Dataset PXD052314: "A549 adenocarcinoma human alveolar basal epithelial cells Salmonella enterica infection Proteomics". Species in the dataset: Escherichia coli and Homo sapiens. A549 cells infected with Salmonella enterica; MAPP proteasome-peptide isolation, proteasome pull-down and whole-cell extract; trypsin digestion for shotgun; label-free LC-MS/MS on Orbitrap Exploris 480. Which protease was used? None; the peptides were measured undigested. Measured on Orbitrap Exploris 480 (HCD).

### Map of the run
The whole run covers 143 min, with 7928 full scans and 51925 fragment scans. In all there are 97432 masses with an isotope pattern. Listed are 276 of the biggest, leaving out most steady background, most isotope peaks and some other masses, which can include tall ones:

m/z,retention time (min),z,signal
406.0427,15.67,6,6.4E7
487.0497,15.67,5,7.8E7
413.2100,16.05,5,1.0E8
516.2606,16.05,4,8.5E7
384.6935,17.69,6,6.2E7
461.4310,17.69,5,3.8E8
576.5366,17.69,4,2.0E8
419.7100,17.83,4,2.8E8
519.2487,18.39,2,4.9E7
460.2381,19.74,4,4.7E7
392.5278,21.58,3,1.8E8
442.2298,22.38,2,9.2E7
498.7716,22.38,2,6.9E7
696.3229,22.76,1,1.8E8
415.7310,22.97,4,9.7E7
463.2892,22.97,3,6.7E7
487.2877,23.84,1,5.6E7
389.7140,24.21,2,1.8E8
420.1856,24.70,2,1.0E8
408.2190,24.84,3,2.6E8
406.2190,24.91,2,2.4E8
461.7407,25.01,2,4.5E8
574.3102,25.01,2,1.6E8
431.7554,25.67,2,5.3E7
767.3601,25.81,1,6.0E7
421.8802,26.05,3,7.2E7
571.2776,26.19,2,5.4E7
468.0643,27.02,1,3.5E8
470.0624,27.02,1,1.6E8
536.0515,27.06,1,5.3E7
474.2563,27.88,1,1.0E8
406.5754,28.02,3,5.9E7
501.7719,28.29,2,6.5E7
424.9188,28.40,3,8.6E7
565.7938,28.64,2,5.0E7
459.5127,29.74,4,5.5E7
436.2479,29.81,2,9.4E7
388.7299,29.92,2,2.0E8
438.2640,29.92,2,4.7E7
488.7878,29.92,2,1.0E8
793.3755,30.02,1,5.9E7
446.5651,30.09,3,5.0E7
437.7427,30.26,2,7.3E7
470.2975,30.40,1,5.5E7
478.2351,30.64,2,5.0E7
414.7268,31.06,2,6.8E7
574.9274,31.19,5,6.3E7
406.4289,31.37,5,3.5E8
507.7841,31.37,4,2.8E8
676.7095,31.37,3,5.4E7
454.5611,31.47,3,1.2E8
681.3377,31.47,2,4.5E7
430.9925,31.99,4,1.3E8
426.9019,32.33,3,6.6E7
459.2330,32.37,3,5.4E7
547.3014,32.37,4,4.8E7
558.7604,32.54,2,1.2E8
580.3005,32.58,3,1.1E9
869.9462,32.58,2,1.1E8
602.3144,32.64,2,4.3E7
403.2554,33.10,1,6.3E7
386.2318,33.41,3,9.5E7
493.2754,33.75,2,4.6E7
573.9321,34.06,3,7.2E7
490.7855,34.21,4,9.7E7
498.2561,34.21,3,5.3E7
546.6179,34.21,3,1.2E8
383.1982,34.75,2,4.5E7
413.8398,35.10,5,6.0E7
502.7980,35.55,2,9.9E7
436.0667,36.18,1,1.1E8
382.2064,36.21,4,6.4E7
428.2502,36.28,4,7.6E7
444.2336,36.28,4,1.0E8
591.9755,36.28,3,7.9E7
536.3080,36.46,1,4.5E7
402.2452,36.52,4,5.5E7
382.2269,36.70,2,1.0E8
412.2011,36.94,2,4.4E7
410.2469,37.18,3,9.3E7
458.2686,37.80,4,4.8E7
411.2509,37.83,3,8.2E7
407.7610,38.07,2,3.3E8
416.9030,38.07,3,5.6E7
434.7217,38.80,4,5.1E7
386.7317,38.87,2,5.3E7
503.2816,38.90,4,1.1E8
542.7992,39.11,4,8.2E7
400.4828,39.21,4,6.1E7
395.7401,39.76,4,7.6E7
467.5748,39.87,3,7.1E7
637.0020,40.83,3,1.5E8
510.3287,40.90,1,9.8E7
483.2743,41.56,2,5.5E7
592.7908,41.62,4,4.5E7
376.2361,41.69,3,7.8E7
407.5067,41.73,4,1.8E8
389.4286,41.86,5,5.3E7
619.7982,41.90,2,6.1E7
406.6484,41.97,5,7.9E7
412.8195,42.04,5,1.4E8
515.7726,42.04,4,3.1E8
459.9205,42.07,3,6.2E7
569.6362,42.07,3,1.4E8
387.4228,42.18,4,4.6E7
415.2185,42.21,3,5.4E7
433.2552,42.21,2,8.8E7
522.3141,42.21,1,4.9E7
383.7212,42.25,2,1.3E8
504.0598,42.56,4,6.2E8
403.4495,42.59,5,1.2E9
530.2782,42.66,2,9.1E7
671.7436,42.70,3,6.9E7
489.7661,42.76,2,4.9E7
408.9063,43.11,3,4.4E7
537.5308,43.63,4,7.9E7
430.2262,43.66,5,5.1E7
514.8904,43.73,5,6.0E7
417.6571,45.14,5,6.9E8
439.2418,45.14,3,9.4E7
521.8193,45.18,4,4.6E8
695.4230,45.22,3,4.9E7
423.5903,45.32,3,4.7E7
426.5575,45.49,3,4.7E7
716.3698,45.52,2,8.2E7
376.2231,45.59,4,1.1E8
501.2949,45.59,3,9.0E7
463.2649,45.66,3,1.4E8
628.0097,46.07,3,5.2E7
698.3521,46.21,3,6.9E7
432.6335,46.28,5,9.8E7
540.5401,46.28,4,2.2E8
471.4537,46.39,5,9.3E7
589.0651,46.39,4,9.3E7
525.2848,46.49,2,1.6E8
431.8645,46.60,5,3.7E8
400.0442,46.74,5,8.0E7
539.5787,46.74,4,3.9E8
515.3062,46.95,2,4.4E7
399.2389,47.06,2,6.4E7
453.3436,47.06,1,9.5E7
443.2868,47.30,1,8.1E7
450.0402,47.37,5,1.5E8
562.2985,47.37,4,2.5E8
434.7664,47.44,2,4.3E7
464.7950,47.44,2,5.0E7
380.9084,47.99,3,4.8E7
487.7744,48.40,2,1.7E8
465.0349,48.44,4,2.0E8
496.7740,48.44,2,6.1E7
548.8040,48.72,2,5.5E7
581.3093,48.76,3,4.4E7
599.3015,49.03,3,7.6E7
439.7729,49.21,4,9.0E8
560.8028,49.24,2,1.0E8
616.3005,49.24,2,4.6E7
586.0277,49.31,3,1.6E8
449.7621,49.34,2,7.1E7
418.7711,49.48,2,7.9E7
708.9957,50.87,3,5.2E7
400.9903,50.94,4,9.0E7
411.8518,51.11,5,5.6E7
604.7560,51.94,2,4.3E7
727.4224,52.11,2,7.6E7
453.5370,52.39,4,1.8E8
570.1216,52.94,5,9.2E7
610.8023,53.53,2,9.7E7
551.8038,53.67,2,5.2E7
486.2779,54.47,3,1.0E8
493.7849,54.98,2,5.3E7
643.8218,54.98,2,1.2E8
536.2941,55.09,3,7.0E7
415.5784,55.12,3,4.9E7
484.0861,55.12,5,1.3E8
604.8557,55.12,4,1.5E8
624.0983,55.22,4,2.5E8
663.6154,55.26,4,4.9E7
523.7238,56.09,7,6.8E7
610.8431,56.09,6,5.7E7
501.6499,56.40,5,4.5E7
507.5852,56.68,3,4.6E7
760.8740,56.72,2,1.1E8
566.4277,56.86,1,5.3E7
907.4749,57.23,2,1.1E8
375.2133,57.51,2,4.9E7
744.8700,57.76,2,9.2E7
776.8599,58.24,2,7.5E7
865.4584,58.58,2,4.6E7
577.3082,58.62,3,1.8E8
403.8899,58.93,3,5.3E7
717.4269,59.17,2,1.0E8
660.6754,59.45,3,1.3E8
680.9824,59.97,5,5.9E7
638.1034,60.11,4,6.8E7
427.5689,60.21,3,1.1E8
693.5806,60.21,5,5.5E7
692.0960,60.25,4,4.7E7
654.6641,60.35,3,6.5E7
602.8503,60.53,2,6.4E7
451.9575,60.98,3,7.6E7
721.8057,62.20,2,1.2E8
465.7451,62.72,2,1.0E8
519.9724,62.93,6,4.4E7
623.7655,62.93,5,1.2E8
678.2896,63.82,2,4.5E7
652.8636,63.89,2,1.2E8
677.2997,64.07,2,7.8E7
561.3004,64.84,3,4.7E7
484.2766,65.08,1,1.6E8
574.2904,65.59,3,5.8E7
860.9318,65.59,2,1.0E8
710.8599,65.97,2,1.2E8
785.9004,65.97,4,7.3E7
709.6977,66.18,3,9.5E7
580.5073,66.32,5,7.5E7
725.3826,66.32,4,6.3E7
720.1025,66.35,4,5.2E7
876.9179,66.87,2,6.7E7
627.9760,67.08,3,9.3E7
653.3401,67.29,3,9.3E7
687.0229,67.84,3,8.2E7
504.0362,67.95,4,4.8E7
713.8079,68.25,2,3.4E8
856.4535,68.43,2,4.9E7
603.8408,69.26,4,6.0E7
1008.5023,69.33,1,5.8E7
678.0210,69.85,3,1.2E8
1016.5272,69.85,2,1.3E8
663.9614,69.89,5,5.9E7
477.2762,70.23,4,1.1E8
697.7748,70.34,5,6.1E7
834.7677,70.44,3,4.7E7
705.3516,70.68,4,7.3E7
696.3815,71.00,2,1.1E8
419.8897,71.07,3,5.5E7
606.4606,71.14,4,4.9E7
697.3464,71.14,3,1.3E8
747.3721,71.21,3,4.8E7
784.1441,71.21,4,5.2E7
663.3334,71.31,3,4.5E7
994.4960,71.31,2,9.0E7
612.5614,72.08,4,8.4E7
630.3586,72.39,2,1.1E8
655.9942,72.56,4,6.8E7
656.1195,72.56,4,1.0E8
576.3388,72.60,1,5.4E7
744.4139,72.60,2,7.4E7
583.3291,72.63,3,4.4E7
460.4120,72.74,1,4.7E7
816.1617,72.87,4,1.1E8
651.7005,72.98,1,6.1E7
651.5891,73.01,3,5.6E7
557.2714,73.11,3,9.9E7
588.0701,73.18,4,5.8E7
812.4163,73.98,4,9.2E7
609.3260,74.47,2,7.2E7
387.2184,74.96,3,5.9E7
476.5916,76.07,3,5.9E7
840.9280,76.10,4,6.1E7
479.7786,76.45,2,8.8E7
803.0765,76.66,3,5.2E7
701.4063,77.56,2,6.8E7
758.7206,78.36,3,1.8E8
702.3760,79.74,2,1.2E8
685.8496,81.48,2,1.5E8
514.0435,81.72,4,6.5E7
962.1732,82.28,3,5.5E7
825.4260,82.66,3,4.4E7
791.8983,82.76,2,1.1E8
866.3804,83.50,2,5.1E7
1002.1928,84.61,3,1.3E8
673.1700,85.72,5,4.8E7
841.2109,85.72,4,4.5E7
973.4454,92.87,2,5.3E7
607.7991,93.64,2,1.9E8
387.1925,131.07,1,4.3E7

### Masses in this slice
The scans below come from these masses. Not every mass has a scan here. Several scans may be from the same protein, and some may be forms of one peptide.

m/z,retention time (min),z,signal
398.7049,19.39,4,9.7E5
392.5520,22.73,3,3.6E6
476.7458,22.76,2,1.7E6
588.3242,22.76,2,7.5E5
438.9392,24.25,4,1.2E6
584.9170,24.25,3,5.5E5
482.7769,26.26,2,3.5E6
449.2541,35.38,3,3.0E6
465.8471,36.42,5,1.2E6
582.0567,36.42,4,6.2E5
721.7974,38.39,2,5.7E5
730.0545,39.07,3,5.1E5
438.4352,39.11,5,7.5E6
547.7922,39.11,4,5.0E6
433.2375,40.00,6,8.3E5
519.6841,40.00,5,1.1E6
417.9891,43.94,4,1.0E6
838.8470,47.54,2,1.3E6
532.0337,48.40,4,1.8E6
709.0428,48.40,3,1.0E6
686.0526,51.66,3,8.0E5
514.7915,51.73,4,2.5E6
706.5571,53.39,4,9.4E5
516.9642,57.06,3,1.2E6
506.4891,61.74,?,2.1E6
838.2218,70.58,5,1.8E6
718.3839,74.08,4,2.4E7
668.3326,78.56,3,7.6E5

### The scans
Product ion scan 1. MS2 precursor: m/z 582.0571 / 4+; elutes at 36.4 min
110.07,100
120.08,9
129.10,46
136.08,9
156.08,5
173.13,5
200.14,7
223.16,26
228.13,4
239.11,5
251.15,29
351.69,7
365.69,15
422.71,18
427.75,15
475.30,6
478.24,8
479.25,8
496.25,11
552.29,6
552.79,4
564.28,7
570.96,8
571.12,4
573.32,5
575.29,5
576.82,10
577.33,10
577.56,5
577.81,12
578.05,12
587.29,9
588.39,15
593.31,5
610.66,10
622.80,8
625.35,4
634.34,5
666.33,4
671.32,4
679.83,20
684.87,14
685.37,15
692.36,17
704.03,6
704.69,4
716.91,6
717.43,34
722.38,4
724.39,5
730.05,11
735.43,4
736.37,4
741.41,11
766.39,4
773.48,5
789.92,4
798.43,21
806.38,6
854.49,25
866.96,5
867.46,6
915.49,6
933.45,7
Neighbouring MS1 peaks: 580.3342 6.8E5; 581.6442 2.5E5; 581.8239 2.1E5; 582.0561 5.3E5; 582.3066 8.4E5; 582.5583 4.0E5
Ion assignments: y4 = 475.30 | y5 +L = 588.39 | y6 +E = 717.43 | y7 +H = 854.49 | y7(2+) = 427.75 | y11(2+) = 634.34 | y12(2+) +T = 684.87 | y13(2+) +L = 741.41 | y14(2+) +N = 798.43 | y15(2+) +H = 866.96 | y16(2+) +P = 915.49 | y16(3+) = 610.66 | y19(3+) +GST = 692.36 | y20(3+) +L = 730.05 | b2 +HL = 251.15 | b5 +GST = 496.25 | b6 +P = 593.31 | b7(2+) +H = 365.69 | b8(2+) +N = 422.71 | b9(2+) +L = 479.25 | b11(2+) +TD = 587.29 | b12(2+) +A = 622.80 | b13(2+) +N = 679.83 | b14(2+) +I = 736.37 | y14-NH3(2+) = 789.92 | b5-H2O = 478.24 | b6-H2O = 575.29 | a2 = 223.16 | prec-H2O(4+) = 577.56 | prec-NH3(4+) = 577.81 | int NL-CO = 200.14 | int NL = 228.13 | imm(H) = 110.07 | y12(2+) isotope = 685.37 | y15(2+) isotope = 867.46
What it could be:
* HLGSTPHNLTDANIHELARKT | 99%
From: Vacuolar protein sorting-associated protein 4A (VPS4A, Q9UN37)

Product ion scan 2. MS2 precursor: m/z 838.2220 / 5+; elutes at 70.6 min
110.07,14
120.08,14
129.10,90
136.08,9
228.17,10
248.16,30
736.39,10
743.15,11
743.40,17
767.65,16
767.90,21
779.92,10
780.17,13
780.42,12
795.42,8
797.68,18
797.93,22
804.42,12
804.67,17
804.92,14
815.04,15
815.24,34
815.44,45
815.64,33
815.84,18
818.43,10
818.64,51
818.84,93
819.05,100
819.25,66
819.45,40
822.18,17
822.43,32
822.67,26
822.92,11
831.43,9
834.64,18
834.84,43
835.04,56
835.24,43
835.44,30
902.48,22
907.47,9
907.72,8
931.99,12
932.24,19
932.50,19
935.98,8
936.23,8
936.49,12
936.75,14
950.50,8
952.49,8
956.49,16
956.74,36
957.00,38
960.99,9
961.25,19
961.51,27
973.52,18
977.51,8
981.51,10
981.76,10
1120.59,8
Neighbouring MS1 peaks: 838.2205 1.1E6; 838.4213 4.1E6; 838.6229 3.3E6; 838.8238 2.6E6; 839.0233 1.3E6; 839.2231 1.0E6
Ion assignments: no assignments
What it could be: no peptide assigned

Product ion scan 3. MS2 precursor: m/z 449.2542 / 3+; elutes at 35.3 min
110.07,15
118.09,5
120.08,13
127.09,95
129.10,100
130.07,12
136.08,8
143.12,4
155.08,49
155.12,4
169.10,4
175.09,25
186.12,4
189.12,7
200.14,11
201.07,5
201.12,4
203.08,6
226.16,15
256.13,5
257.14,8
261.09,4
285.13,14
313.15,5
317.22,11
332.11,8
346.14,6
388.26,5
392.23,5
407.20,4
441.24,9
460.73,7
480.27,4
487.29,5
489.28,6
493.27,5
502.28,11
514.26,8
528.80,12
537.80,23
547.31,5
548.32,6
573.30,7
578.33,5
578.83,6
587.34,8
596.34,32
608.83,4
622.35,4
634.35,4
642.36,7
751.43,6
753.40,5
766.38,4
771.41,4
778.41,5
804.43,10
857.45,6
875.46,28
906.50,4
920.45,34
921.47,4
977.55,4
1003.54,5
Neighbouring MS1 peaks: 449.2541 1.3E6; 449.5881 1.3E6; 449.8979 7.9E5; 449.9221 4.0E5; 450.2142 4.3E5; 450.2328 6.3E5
Ion assignments: y1 +V = 118.09 | y2 +A = 189.12 | y3 +K = 317.22 | y4 +A = 388.26 | y12(2+) = 596.34 | b2 +GP = 155.08 | y12-H2O(2+) = 587.34 | a2 = 127.09 | int PGT = 256.13 | int PGTG = 313.15 | int PGTGK = 441.24 | imm(Y) = 136.08
What it could be:
* GPPGTGKSYLAKAV | 90%
From: Vacuolar protein sorting-associated protein 4A (VPS4A, Q9UN37) (or a close relative)

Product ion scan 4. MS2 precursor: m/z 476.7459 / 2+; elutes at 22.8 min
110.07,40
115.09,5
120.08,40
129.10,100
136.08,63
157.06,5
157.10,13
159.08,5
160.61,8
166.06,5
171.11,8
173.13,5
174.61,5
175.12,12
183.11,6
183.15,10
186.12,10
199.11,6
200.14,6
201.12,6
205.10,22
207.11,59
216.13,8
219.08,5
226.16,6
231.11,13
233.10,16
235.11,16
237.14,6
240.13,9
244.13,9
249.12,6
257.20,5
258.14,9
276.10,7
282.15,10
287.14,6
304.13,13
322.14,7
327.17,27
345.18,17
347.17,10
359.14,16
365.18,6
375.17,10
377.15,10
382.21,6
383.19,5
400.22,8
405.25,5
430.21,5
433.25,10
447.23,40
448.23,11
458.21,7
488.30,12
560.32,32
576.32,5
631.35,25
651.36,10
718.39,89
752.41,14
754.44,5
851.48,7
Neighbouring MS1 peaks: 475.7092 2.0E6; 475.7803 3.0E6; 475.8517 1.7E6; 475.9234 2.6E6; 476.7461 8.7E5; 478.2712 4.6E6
Ion assignments: y1 +R = 175.12 | y4 +GSQ = 447.23 | y5 +L = 560.32 | y6 +A = 631.35 | y7 +S = 718.39 | b2 +AY = 235.11 | b3 +S = 322.14 | y4-NH3 = 430.21 | b3-H2O = 304.13 | b4-H2O = 375.17 | a2 = 207.11 | int LGS-H2O = 240.13 | int LGS = 258.14 | imm(Y) = 136.08
What it could be:
* AYSALGSQR | 95%
From: Aldo-keto reductase family 1 member C3 (AKR1C3, P42330) (or a close relative)

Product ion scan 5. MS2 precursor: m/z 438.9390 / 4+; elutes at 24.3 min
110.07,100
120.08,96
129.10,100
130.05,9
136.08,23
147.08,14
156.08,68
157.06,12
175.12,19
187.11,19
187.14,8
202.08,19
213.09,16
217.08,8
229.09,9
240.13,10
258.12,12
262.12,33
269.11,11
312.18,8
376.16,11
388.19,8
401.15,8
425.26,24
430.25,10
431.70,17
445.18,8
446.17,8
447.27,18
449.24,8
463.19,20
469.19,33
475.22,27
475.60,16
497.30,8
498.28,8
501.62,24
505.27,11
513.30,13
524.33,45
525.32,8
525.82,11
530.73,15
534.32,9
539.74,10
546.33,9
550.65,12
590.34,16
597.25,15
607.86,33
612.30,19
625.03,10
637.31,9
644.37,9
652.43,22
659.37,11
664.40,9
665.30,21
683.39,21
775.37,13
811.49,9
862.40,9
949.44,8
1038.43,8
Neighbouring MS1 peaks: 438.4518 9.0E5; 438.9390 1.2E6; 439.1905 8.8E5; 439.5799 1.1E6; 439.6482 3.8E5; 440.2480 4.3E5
Ion assignments: y1 +H = 156.08 | y3 +RH = 449.24 | y4 +Y = 612.30 | y5 +Y = 775.37 | y5(2+) = 388.19 | y6 +S = 862.40 | y6(2+) = 431.70 | y7 +S = 949.44 | y7(2+) = 475.22 | y8(2+) +E = 539.74 | y9(2+) +D = 597.25 | b2 +FN = 262.12 | b3 +N = 376.16 | b4 +S = 463.19 | y8-H2O(2+) = 530.73 | b4-H2O = 445.18 | b4-NH3 = 446.17 | int NS = 202.08 | int PD = 213.09 | int ES = 217.08 | int NN = 229.09 | imm(H) = 110.07 | imm(F) = 120.08 | imm(Y) = 136.08
What it could be:
* FNNSPDESSYYRHH | 99%
From: Protein transport protein Sec23B (SEC23B, Q15437) (or a close relative)

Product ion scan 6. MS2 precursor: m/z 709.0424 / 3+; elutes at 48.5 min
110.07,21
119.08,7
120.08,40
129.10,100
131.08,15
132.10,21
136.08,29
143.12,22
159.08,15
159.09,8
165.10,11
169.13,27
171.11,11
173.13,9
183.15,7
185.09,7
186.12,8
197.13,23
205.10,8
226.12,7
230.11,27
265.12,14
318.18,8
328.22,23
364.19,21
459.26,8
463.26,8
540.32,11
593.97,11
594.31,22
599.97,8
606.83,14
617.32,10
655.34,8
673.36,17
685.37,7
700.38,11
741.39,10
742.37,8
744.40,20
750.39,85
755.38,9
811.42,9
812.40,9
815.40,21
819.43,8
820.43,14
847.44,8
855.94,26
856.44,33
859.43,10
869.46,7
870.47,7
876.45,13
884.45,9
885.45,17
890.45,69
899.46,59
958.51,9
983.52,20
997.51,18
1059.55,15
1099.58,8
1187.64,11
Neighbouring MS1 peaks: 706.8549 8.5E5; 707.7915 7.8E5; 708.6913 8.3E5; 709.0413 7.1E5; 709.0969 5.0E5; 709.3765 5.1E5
Ion assignments: y1 +L = 132.10 | y3 +PV = 328.22 | y7 = 741.39 | b2 +SA = 159.08 | b7 = 700.38 | b8 +D = 815.40 | b13(2+) = 750.39 | b15(2+) +PN = 855.94 | b16(2+) +S = 899.46 | b18(2+) +PV = 997.51 | b15-NH3(2+) = 847.44 | b16-H2O(2+) = 890.45 | a2 = 131.08 | imm(W) = 159.09 | b15(2+) isotope = 856.44
What it could be:
* SALGSQRDKRWVDPNSPVL | 99%
From: Aldo-keto reductase family 1 member C3 (AKR1C3, P42330)

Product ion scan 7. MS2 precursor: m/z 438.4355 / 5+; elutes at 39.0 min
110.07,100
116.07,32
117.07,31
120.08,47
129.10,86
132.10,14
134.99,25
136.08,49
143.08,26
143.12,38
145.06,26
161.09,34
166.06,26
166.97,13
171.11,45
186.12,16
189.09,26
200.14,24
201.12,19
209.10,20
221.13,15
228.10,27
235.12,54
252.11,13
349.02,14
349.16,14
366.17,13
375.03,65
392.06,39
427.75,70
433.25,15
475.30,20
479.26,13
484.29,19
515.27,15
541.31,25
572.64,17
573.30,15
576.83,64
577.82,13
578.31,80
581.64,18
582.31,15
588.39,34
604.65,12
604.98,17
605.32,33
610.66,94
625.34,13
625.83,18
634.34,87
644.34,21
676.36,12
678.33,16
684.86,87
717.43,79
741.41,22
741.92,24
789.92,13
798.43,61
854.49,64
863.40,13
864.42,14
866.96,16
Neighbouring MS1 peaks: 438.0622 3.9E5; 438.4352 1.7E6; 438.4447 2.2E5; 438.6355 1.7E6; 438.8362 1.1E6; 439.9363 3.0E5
Against scan 1, this peptide measures about 137.06 Da lighter. Recurring here: scan 1's y7, y7(2+), y11(2+), y12(2+), y13(2+), y14(2+), y15(2+) and y16(3+).
Ion assignments: y4 = 475.30 | y5 +L = 588.39 | y6 +E = 717.43 | y7 +H = 854.49 | y7(2+) = 427.75 | y8(2+) +I = 484.29 | y9(2+) +N = 541.31 | y10(2+) +A = 576.83 | y11(2+) +D = 634.34 | y12(2+) +T = 684.86 | y13(2+) +L = 741.41 | y14(2+) +N = 798.43 | y15(2+) +H = 866.96 | y15(3+) = 578.31 | y16(3+) +P = 610.66 | y17(3+) +T = 644.34 | b2 +LG = 171.11 | y2-NH3(2+) = 116.07 | y11-H2O(2+) = 625.34 | y11-NH3(2+) = 625.83 | y14-NH3(2+) = 789.92 | a2 = 143.12 | int GS-CO = 117.07 | int GS = 145.06 | int ST-CO = 161.09 | int ST = 189.09 | int PH = 235.12 | int HN = 252.11 | int PHN = 349.16 | imm(H) = 110.07
What it could be:
* LGSTPHNLTDANIHELARKT | 99%
From: Vacuolar protein sorting-associated protein 4A (VPS4A, Q9UN37)

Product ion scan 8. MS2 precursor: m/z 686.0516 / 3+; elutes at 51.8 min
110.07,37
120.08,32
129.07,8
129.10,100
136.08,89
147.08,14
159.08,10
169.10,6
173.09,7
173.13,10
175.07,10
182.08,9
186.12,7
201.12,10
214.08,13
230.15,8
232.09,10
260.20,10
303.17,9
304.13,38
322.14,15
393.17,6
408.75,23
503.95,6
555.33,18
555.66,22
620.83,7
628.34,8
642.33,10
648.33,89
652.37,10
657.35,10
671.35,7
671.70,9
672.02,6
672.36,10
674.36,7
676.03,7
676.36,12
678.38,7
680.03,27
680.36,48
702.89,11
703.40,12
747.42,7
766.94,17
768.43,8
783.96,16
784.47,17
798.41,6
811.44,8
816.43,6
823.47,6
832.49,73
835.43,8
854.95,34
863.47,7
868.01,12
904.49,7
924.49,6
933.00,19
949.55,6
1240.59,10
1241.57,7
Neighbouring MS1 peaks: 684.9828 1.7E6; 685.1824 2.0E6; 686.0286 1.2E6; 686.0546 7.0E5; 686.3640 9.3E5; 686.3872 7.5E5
Ion assignments: y2 +KL = 260.20 | y14(2+) = 783.96 | y15(2+) +P = 832.49 | y16(2+) +A = 868.01 | y17(2+) +Y = 949.55 | b2 +GT = 159.08 | b3 +Y = 322.14 | b4 +A = 393.17 | b12(2+) = 642.33 | y15-H2O(2+) = 823.47 | b3-H2O = 304.13 | imm(Y) = 136.08 | y14(2+) isotope = 784.47
What it could be:
* GTYAPPEVPRSKALEVTKL | 90%
From: Aldo-keto reductase family 1 member C3 (AKR1C3, P42330)

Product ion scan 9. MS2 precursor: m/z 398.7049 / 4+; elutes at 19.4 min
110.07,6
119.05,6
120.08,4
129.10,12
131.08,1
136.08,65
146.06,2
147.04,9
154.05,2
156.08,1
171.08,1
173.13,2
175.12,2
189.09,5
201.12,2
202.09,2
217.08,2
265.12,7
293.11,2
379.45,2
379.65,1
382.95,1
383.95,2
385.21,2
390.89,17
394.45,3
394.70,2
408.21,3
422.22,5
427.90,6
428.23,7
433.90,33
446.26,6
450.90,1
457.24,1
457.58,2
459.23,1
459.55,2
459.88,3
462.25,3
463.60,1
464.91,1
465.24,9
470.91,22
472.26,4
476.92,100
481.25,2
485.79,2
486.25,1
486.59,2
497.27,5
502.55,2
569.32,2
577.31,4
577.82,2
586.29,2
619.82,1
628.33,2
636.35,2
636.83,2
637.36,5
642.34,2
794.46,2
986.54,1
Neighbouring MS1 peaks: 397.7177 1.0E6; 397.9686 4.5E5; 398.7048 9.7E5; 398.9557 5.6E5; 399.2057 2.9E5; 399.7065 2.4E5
Ion assignments: no assignments
What it could be: no confident match

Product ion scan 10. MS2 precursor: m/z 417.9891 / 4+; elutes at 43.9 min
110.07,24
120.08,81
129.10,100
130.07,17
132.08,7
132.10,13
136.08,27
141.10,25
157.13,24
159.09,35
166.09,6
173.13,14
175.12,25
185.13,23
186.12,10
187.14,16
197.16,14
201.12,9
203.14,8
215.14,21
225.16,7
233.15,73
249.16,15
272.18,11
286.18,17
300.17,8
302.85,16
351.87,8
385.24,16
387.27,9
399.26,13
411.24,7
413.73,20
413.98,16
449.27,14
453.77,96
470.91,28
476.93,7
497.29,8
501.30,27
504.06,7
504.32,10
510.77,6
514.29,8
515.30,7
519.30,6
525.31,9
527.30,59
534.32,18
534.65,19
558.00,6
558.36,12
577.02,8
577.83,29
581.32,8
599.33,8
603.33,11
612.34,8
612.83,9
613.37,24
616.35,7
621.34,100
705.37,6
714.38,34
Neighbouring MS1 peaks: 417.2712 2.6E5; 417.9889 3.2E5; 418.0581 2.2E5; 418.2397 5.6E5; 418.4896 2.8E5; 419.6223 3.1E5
Ion assignments: y1 +R = 175.12 | y3 +LV = 387.27 | y5 +PE = 613.37 | y6(2+) +R = 385.24 | y7(2+) +H = 453.77 | y7(3+) = 302.85 | y8(2+) +F = 527.30 | y8(3+) = 351.87 | y9(2+) +T = 577.83 | y10(2+) +S = 621.34 | y11(2+) +W = 714.38 | y12(3+) +L = 514.29 | b4 = 515.30 | b5 +T = 616.35 | y10-H2O(2+) = 612.34 | y10-NH3(2+) = 612.83 | y11-H2O(2+) = 705.37 | b2-NH3 = 225.16 | b3-NH3 = 411.24 | b4-H2O = 497.29 | prec-NH3(4+) = 413.73 | int LW-CO = 272.18 | int LW = 300.17 | imm(H) = 110.07 | imm(F) = 120.08 | imm(W) = 159.09 | prec-NH3(4+) isotope = 413.98
What it could be:
* KLWSTFHRPELVR | 99%
From: Aldo-keto reductase family 1 member C3 (AKR1C3, P42330)

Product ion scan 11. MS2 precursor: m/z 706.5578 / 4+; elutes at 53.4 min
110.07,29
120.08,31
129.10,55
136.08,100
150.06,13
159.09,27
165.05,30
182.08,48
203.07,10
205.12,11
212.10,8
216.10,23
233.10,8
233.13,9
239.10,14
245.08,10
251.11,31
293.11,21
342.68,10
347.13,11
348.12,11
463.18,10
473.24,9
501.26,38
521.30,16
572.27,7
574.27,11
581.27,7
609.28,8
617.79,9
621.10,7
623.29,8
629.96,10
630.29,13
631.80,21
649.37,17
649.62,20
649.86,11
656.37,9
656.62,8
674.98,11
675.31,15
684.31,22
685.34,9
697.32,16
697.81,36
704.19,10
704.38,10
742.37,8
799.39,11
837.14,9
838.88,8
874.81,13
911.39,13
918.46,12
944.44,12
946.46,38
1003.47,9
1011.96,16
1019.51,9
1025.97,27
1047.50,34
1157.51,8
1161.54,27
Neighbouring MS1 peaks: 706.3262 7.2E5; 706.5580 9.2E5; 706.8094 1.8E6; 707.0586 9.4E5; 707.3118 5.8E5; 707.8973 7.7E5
Ion assignments: y1 +Y = 182.08 | b4 = 521.30 | b5(2+) +Y = 342.68 | b7(2+) +FN = 473.24 | b9(2+) +SD = 574.27 | b10(2+) +S = 617.79 | b14(2+) = 838.88 | b16(2+) +PN = 944.44 | b16(3+) = 629.96 | b17(2+) +Y = 1025.97 | b17(3+) = 684.31 | y2-H2O = 293.11 | int PYSD = 463.18 | imm(H) = 110.07 | imm(F) = 120.08 | imm(Y) = 136.08 | b16(3+) isotope = 630.29
What it could be:
* RNLHYFNSDSFASHPNYPYSDEY | 90%
From: Aldo-keto reductase family 1 member C3 (AKR1C3, P42330)
Likely co-fragmented peptide: TGWRPGSGFTNTM [z=2] - y1 = 150.06 | y2 = 251.11 | b4 = 501.26 | b7 = 742.37 | b8 = 799.39 | y9 = 911.39 | b9 = 946.46 | b10 = 1047.50 | b11 = 1161.54

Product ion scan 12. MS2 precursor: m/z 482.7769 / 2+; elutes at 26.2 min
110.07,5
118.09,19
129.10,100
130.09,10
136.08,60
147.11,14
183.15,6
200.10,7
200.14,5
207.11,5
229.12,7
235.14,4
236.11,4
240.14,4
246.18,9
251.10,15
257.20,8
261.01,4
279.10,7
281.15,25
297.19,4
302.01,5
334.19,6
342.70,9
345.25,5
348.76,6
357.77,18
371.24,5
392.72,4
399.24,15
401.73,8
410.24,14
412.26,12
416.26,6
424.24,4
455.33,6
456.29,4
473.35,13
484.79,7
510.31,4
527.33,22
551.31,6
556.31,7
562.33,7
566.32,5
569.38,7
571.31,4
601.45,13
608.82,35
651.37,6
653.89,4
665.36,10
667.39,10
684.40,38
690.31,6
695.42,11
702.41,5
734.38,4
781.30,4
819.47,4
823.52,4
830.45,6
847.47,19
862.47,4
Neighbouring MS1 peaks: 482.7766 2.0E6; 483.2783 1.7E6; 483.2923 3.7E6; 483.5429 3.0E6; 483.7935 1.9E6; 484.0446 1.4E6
Ion assignments: y1 +V = 118.09 | y2 +Y = 281.15 | b2 +KK = 257.20 | b4 +AQ = 456.29 | b5 +L = 569.38 | b6 +D = 684.40 | b6(2+) = 342.70 | b7 +Y = 847.47 | b7(2+) = 424.24 | b6-NH3(2+) = 334.19 | b7-NH3 = 830.45 | imm(Y) = 136.08
What it could be:
* KKAQLDYV | 99%
From: Aldo-keto reductase family 1 member C3 (AKR1C3, P42330)

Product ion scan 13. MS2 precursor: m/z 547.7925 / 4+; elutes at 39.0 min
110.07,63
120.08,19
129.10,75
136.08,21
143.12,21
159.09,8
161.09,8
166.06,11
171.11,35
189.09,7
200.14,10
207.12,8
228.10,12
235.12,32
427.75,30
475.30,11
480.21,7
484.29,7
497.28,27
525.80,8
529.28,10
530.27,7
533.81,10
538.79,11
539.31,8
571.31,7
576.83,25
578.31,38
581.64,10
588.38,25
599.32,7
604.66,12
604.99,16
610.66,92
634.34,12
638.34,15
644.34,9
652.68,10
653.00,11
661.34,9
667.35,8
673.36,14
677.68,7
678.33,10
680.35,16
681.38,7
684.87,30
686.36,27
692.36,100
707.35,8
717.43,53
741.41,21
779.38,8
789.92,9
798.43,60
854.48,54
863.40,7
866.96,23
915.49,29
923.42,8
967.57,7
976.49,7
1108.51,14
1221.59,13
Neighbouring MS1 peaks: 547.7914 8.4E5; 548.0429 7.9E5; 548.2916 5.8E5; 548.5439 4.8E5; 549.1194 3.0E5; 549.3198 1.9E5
The same neutral mass as scan 7, at another charge and at about the same time. Shared peaks include scan 7's y11(2+), y12(2+), y13(2+), y14(2+), y15(2+), y15(3+), y16(3+) and y17(3+).
Ion assignments: y4 = 475.30 | y5 +L = 588.38 | y6 +E = 717.43 | y7 +H = 854.48 | y7(2+) = 427.75 | y8 +I = 967.57 | y8(2+) = 484.29 | y10(2+) +AN = 576.83 | y11(2+) +D = 634.34 | y12(2+) +T = 684.87 | y13(2+) +L = 741.41 | y14(2+) +N = 798.43 | y15(2+) +H = 866.96 | y15(3+) = 578.31 | y16(2+) +P = 915.49 | y16(3+) = 610.66 | y17(3+) +T = 644.34 | y18(3+) +S = 673.36 | y19(3+) +G = 692.36 | b2 +LG = 171.11 | b7 = 707.35 | b12 = 1221.59 | y14-NH3(2+) = 789.92 | a2 = 143.12 | int ST-CO = 161.09 | int ST = 189.09 | int PH-CO = 207.12 | int PH = 235.12 | imm(H) = 110.07
What it could be:
* LGSTPHNLTDANIHELARKT | 99%
From: Vacuolar protein sorting-associated protein 4A (VPS4A, Q9UN37)

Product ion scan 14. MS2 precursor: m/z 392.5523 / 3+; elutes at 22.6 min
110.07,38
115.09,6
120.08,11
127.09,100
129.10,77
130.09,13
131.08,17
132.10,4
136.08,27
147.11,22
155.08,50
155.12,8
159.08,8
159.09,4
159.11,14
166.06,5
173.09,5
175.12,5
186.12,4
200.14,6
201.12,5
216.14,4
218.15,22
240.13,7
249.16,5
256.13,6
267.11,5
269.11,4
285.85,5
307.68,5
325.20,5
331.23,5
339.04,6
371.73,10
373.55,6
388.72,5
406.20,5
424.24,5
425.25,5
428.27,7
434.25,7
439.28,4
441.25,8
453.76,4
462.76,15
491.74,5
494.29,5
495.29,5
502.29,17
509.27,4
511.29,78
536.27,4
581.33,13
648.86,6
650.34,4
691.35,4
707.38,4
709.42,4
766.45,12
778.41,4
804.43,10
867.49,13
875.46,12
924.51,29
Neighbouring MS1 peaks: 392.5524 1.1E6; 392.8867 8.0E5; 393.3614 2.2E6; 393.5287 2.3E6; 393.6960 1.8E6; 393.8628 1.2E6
Against scan 3, the neutral mass is about 170.11 Da lighter. The peaks in common include that scan's b2. Moved by the same mass, divided by the ion's charge: scan 3's y3 to 147.11 (y1 here), y4 to 218.15 (y2 here), y12(2+) to 511.29 (y10(2+) here).
Ion assignments: y1 +K = 147.11 | y2 +A = 218.15 | y3 +L = 331.23 | y4 +Y = 494.29 | y5 +S = 581.33 | y7 +GK = 766.45 | y8 +T = 867.49 | y8(2+) = 434.25 | y9 +G = 924.51 | y9(2+) = 462.76 | y10(2+) +P = 511.29 | y11(3+) +P = 373.55 | b2 +GP = 155.08 | y1-H2O = 129.10 | y1-NH3 = 130.09 | y2-H2O = 200.14 | y2-NH3 = 201.12 | y8-H2O(2+) = 425.25 | y9-H2O(2+) = 453.76 | y10-H2O(2+) = 502.29 | a2 = 127.09 | int GT-CO = 131.08 | int GT = 159.08 | int GK = 186.12 | int KS = 216.14 | int PGT = 256.13 | int PGTGK = 441.25 | imm(Y) = 136.08
What it could be:
* GPPGTGKSYLAK | 99%
From: Vacuolar protein sorting-associated protein 4A (VPS4A, Q9UN37) (or a close relative)

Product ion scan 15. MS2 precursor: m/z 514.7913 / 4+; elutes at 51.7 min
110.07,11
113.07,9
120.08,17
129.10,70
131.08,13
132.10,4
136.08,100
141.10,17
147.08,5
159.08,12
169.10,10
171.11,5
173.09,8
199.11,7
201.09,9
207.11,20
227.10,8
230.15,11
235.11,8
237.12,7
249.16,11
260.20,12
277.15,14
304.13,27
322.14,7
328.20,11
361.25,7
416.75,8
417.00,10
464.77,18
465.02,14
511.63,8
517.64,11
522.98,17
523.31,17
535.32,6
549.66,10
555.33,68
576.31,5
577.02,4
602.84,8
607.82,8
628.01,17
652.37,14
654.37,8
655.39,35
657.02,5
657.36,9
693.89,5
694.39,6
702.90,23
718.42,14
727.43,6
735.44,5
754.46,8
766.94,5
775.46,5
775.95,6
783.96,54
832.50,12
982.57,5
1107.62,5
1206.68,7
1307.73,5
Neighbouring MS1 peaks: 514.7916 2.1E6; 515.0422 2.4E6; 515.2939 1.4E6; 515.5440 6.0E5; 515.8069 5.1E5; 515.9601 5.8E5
Same neutral mass as scan 8, in a different charge state and at about the same time. The peaks in common include scan 8's b2, b3, y2, y14(2+) and y15(2+).
Ion assignments: y1 +L = 132.10 | y2 +K = 260.20 | y3 +T = 361.25 | y13(2+) = 735.44 | y14(2+) +P = 783.96 | y14(3+) = 522.98 | y15(2+) +P = 832.50 | y15(3+) = 555.33 | b2 +GT = 159.08 | b3 +Y = 322.14 | b3-H2O = 304.13 | a2 = 131.08 | imm(Y) = 136.08 | y14(3+) isotope = 523.31
What it could be:
* GTYAPPEVPRSKALEVTKL | 90%
From: Aldo-keto reductase family 1 member C3 (AKR1C3, P42330)

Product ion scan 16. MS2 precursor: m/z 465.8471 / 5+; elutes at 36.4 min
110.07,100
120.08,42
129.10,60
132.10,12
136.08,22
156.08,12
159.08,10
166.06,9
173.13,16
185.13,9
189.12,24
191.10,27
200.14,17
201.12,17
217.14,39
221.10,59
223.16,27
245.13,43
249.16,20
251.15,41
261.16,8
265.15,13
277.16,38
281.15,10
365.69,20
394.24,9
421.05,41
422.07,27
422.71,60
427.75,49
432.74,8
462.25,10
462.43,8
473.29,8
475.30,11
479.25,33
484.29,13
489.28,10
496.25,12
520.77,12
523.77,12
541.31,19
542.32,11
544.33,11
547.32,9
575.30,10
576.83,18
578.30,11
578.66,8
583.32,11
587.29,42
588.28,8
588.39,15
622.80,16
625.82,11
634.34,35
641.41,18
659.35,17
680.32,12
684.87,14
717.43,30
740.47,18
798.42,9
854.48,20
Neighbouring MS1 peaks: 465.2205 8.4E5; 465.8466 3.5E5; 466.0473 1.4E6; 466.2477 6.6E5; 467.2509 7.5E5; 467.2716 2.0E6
The same neutral mass as scan 1, in a different charge state and at about the same time. Recurring here: that scan's b12(2+), y4, y6, y7, y7(2+), y11(2+), y12(2+) and y14(2+).
Ion assignments: y4 = 475.30 | y6 +EL = 717.43 | y7 +H = 854.48 | y7(2+) = 427.75 | y8(2+) +I = 484.29 | y9(2+) +N = 541.31 | y10(2+) +A = 576.83 | y11(2+) +D = 634.34 | y12(2+) +T = 684.87 | y14(2+) +NL = 798.42 | b2 +HL = 251.15 | b5 +GST = 496.25 | b7(2+) +PH = 365.69 | b8(2+) +N = 422.71 | b9(2+) +L = 479.25 | b11(2+) +TD = 587.29 | b12(2+) +A = 622.80 | y11-NH3(2+) = 625.82 | b10-H2O(2+) = 520.77 | a2 = 223.16 | int LA = 185.13 | imm(H) = 110.07
What it could be:
* HLGSTPHNLTDANIHELARKT | 99%
From: Vacuolar protein sorting-associated protein 4A (VPS4A, Q9UN37)

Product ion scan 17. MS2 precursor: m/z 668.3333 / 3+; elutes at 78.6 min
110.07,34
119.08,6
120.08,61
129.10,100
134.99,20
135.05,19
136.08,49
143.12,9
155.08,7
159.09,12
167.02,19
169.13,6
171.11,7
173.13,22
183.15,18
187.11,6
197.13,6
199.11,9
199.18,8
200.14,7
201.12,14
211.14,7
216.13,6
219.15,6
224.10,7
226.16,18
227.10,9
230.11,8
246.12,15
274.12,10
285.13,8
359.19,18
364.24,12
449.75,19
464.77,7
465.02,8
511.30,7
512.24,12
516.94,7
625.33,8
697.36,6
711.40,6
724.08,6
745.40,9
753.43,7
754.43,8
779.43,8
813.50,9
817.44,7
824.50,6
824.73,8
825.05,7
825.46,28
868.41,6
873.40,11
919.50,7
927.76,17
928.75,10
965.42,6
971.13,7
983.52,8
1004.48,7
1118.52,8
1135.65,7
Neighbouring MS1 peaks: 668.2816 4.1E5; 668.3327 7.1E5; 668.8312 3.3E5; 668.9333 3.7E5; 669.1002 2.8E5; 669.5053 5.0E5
Ion assignments: no assignments
What it could be: none found

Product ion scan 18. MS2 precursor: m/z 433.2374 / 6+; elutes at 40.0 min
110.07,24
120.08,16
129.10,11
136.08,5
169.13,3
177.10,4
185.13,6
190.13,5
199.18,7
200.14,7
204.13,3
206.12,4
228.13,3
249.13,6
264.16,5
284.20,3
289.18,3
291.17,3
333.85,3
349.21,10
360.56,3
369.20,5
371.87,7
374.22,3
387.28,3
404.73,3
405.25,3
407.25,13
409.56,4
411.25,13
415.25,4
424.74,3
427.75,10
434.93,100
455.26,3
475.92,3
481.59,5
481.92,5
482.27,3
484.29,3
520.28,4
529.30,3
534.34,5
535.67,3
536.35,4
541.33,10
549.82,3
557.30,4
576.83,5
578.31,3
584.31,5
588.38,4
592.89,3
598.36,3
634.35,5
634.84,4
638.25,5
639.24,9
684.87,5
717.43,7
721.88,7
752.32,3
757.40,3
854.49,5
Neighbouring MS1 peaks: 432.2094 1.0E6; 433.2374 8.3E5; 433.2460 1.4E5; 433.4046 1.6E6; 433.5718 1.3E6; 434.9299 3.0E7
Compared with scan 1, the neutral mass is about 269.18 Da heavier. Shared peaks include scan 1's y5, y6, y7, y7(2+), y11(2+) and y12(2+). Shifted by that mass, divided by the ion's charge: that scan's b8(2+) to 557.30 (b10(2+) here), b11(2+) to 721.88 (b13(2+) here), b12(2+) to 757.40 (b14(2+) here).
Ion assignments: y5 = 588.38 | y6 +E = 717.43 | y7 +H = 854.49 | y7(2+) = 427.75 | y8(2+) +I = 484.29 | y10(2+) +AN = 576.83 | y11(2+) +D = 634.35 | y12(2+) +T = 684.87 | y15(3+) +HNL = 578.31 | b3 +RLH = 407.25 | b3(2+) = 204.13 | b5(2+) +LG = 289.18 | b9(3+) = 333.85 | b10(2+) +N = 557.30 | b10(3+) = 371.87 | b11(3+) +L = 409.56 | b13(2+) +TD = 721.88 | b13(3+) = 481.59 | b14(2+) +A = 757.40 | b7-H2O(2+) = 374.22 | imm(H) = 110.07 | b13(3+) isotope = 481.92
What it could be:
* RLHLGSTPHNLTDANIHELARKT | 99%
From: Vacuolar protein sorting-associated protein 4A (VPS4A, Q9UN37)

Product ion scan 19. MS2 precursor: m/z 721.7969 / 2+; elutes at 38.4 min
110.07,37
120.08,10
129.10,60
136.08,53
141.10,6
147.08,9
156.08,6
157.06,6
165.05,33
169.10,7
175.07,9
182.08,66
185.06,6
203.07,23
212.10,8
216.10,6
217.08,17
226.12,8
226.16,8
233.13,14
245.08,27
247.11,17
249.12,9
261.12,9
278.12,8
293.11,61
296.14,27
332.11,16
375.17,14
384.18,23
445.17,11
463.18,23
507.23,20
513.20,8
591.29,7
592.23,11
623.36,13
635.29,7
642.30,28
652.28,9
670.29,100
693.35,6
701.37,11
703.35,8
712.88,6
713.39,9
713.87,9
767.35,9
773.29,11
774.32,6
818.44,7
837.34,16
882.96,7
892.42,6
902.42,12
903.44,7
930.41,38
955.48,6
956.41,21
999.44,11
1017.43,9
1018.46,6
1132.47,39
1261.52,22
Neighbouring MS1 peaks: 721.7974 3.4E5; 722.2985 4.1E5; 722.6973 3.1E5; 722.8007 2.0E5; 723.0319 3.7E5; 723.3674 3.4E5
Ion assignments: y1 +Y = 182.08 | y6 = 773.29 | b3 +ASH = 296.14 | b5 +PN = 507.23 | b6 +Y = 670.29 | b7 +P = 767.35 | b7(2+) = 384.18 | b8 +Y = 930.41 | b10 +SD = 1132.47 | b11 +E = 1261.52 | y2-H2O = 293.11 | b3-H2O = 278.12 | b6-H2O = 652.28 | b9-H2O = 999.44 | a6 = 642.30 | a8 = 902.42 | int SD-CO = 175.07 | int SD-H2O = 185.06 | int SD = 203.07 | int PN = 212.10 | int DE-CO = 217.08 | int YP-CO = 233.13 | int DE = 245.08 | int YP = 261.12 | int SDE = 332.11 | int PNY = 375.17 | int PYSD = 463.18 | int PYSDE = 592.23 | imm(H) = 110.07 | imm(Y) = 136.08
What it could be:
* ASHPNYPYSDEY | 99%
From: Aldo-keto reductase family 1 member C3 (AKR1C3, P42330)

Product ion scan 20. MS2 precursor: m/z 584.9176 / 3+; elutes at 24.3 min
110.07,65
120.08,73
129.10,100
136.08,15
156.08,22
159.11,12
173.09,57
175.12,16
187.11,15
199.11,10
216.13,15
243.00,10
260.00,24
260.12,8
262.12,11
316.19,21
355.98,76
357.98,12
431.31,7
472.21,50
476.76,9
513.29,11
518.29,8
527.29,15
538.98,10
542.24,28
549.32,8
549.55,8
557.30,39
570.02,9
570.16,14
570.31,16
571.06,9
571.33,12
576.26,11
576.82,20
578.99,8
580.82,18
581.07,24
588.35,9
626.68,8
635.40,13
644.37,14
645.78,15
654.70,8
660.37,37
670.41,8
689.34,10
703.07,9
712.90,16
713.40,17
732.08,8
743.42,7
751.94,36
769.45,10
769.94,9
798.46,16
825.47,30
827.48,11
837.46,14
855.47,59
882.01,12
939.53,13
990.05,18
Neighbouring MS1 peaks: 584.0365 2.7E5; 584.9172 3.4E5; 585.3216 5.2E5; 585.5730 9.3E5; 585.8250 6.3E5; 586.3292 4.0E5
Ion assignments: y1 +H = 156.08 | y10(2+) = 645.78 | b2 +FN = 262.12 | b5-H2O = 542.24 | imm(H) = 110.07 | imm(F) = 120.08 | imm(Y) = 136.08
What it could be:
* FNNSPDESSYYRHH | 60%
From: Protein transport protein Sec23B (SEC23B, Q15437) (or a close relative), if the peptide is right

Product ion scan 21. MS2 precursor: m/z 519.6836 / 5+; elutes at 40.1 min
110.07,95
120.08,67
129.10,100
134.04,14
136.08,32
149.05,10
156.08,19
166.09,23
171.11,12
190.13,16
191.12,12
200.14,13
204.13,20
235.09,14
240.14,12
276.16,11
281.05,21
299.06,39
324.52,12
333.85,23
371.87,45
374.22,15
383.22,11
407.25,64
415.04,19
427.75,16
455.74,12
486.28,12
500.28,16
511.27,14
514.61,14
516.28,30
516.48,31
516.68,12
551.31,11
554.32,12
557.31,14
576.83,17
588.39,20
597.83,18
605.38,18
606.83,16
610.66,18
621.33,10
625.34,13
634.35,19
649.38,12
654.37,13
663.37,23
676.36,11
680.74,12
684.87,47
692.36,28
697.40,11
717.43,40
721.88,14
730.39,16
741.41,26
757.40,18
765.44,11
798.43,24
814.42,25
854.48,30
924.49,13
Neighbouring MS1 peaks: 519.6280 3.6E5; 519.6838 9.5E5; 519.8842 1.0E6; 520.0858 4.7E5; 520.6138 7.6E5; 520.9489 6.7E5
Same neutral mass as scan 18, at another charge and at about the same time. Shared peaks include scan 18's b14(2+), y5, y6, y7, y7(2+), y10(2+), y11(2+) and y12(2+).
Ion assignments: y5 = 588.39 | y6 +E = 717.43 | y7 +H = 854.48 | y7(2+) = 427.75 | y10(2+) +ANI = 576.83 | y11(2+) +D = 634.35 | y12(2+) +T = 684.87 | y13(2+) +L = 741.41 | y14(2+) +N = 798.43 | y16(3+) +PH = 610.66 | y19(3+) +GST = 692.36 | b3 +RLH = 407.25 | b3(2+) = 204.13 | b7 = 765.44 | b7(2+) = 383.22 | b9(2+) +PH = 500.28 | b9(3+) = 333.85 | b10(2+) +N = 557.31 | b10(3+) = 371.87 | b13(2+) +LTD = 721.88 | b14(2+) +A = 757.40 | b15(2+) +N = 814.42 | y11-H2O(2+) = 625.34 | y12-NH3(2+) = 676.36 | b7-H2O(2+) = 374.22 | prec-NH3(5+) = 516.28 | int LG = 171.11 | imm(H) = 110.07 | prec-NH3(5+) isotope = 516.48 | prec-NH3(5+) 2nd isotope = 516.68
What it could be:
* RLHLGSTPHNLTDANIHELARKT | 99%
From: Vacuolar protein sorting-associated protein 4A (VPS4A, Q9UN37)

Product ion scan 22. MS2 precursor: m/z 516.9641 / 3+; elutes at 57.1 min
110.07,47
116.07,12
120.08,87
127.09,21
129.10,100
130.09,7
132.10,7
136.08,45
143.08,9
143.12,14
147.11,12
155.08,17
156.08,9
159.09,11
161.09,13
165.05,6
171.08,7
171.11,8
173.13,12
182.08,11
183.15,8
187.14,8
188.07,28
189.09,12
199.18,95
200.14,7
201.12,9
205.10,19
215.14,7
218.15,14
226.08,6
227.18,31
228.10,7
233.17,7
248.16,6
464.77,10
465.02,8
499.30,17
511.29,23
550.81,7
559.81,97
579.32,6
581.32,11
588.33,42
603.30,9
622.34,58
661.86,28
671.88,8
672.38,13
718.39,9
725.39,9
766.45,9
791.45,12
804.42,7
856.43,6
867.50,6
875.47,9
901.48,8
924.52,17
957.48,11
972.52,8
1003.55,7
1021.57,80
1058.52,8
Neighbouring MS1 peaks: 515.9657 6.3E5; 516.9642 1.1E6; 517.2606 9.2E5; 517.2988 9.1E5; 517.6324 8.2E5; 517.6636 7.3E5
Relative to scan 14, the neutral mass is about 373.24 Da heavier. Recurring here: that scan's y1, y2, y7, y8, y9 and y10(2+).
Ion assignments: y1 +K = 147.11 | y2 +A = 218.15 | y7 = 766.45 | y8 +T = 867.50 | y9 +G = 924.52 | y10 +P = 1021.57 | y10(2+) = 511.29 | y11(2+) +P = 559.81 | y12(2+) +G = 588.33 | y13(2+) +F = 661.86 | b2 +LL = 227.18 | y1-H2O = 129.10 | y1-NH3 = 130.09 | y2-H2O = 200.14 | y2-NH3 = 201.12 | y10-H2O = 1003.55 | y11-H2O(2+) = 550.81 | y12-H2O(2+) = 579.32 | a2 = 199.18 | int GP-CO = 127.09 | int GP = 155.08 | int FG = 205.10 | imm(F) = 120.08 | imm(Y) = 136.08
What it could be:
* LLFGPPGTGKSYLAK | 99%
From: Vacuolar protein sorting-associated protein 4A (VPS4A, Q9UN37) (or a close relative)

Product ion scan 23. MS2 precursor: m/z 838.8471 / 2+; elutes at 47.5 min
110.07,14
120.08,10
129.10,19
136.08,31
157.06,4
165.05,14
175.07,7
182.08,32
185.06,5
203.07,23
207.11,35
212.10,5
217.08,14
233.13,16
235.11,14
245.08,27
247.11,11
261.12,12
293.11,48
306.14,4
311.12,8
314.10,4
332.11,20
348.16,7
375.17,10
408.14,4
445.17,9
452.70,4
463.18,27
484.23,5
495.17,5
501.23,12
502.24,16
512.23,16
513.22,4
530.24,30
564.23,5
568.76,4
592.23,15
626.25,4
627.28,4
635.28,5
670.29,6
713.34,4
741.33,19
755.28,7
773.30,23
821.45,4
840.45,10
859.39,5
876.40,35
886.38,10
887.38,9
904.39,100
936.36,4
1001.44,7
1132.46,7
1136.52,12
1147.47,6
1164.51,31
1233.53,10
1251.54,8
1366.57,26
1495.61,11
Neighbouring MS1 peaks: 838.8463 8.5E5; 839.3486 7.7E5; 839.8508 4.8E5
Compared with scan 19, the neutral mass is about 234.10 Da heavier. The peaks in common include that scan's y1 and y6. Moved by the same mass, divided by the ion's charge: that scan's b3 to 530.24 (b5 here), b5 to 741.33 (b7 here), b6 to 904.39 (b8 here), b7 to 1001.44 (b9 here), b7(2+) to 501.23 (b9(2+) here).
Ion assignments: y1 +Y = 182.08 | y2 +E = 311.12 | y6 = 773.30 | y7 +Y = 936.36 | y9 +PN = 1147.47 | b2 +SF = 235.11 | b3 +A = 306.14 | b5 +SH = 530.24 | b6 +P = 627.28 | b7 +N = 741.33 | b8 +Y = 904.39 | b8(2+) = 452.70 | b9 +P = 1001.44 | b9(2+) = 501.23 | b10 +Y = 1164.51 | b11 +S = 1251.54 | b12 +D = 1366.57 | b13 +E = 1495.61 | y2-H2O = 293.11 | y3-H2O = 408.14 | y4-H2O = 495.17 | y6-H2O = 755.28 | b4-H2O = 375.17 | b5-H2O = 512.23 | b8-H2O = 886.38 | b8-NH3 = 887.38 | b11-H2O = 1233.53 | a2 = 207.11 | a5 = 502.24 | a7 = 713.34 | a8 = 876.40 | a10 = 1136.52 | int SD-CO = 175.07 | int SD-H2O = 185.06 | int SD = 203.07 | int PN = 212.10 | int DE-CO = 217.08 | int YP-CO = 233.13 | int DE = 245.08 | int YP = 261.12 | int SDE-H2O = 314.10 | int SDE = 332.11 | int PYSD = 463.18 | int PYSDE = 592.23 | int PNYPY = 635.28 | imm(H) = 110.07 | imm(F) = 120.08 | imm(Y) = 136.08
What it could be:
* SFASHPNYPYSDEY | 99%
From: Aldo-keto reductase family 1 member C3 (AKR1C3, P42330)

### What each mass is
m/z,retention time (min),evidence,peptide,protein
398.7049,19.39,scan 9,unlabelled,-
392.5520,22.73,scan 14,GPPGTGKSYLAK,VPS4A (or a close relative)
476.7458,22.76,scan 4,AYSALGSQR,AKR1C3 (or a close relative)
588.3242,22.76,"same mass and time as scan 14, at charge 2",GPPGTGKSYLAK,VPS4A (or a close relative)
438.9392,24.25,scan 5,FNNSPDESSYYRHH,SEC23B (or a close relative)
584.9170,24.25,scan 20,FNNSPDESSYYRHH (uncertain),"SEC23B (or a close relative), if the peptide is right"
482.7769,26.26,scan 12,KKAQLDYV,AKR1C3
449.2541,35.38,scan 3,GPPGTGKSYLAKAV,VPS4A (or a close relative)
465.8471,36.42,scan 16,HLGSTPHNLTDANIHELARKT,VPS4A
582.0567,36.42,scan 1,HLGSTPHNLTDANIHELARKT,VPS4A
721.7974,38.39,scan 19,ASHPNYPYSDEY,AKR1C3
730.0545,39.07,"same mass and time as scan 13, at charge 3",LGSTPHNLTDANIHELARKT,VPS4A
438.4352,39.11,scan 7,LGSTPHNLTDANIHELARKT,VPS4A
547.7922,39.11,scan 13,LGSTPHNLTDANIHELARKT,VPS4A
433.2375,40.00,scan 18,RLHLGSTPHNLTDANIHELARKT,VPS4A
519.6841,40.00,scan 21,RLHLGSTPHNLTDANIHELARKT,VPS4A
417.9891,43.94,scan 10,KLWSTFHRPELVR,AKR1C3
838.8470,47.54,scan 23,SFASHPNYPYSDEY,AKR1C3
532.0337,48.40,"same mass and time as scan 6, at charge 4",SALGSQRDKRWVDPNSPVL,AKR1C3
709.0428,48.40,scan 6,SALGSQRDKRWVDPNSPVL,AKR1C3
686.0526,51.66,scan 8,GTYAPPEVPRSKALEVTKL,AKR1C3
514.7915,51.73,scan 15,GTYAPPEVPRSKALEVTKL,AKR1C3
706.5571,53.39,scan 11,RNLHYFNSDSFASHPNYPYSDEY,AKR1C3
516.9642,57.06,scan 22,LLFGPPGTGKSYLAK,VPS4A (or a close relative)
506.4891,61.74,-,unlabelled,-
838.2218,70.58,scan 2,unlabelled,-
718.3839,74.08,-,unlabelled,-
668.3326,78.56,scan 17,unlabelled,-

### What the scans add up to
- Scans 1, 3, 7, 13, 14, 16, 18, 21 and 22: 6 peptides of Vacuolar protein sorting-associated protein 4A (VPS4A, Q9UN37). These scans cover residues 164-180 and 304-326 of its 437 residues. 3 of the peptides could also come from a close relative.
- Scans 4, 6, 8, 10, 11, 12, 15, 19 and 23: 8 peptides of Aldo-keto reductase family 1 member C3 (AKR1C3, P42330). These scans cover residues 22-40, 84-96, 104-111, 215-235 and 301-323 of its 323 residues. 1 of the peptides could also come from a close relative.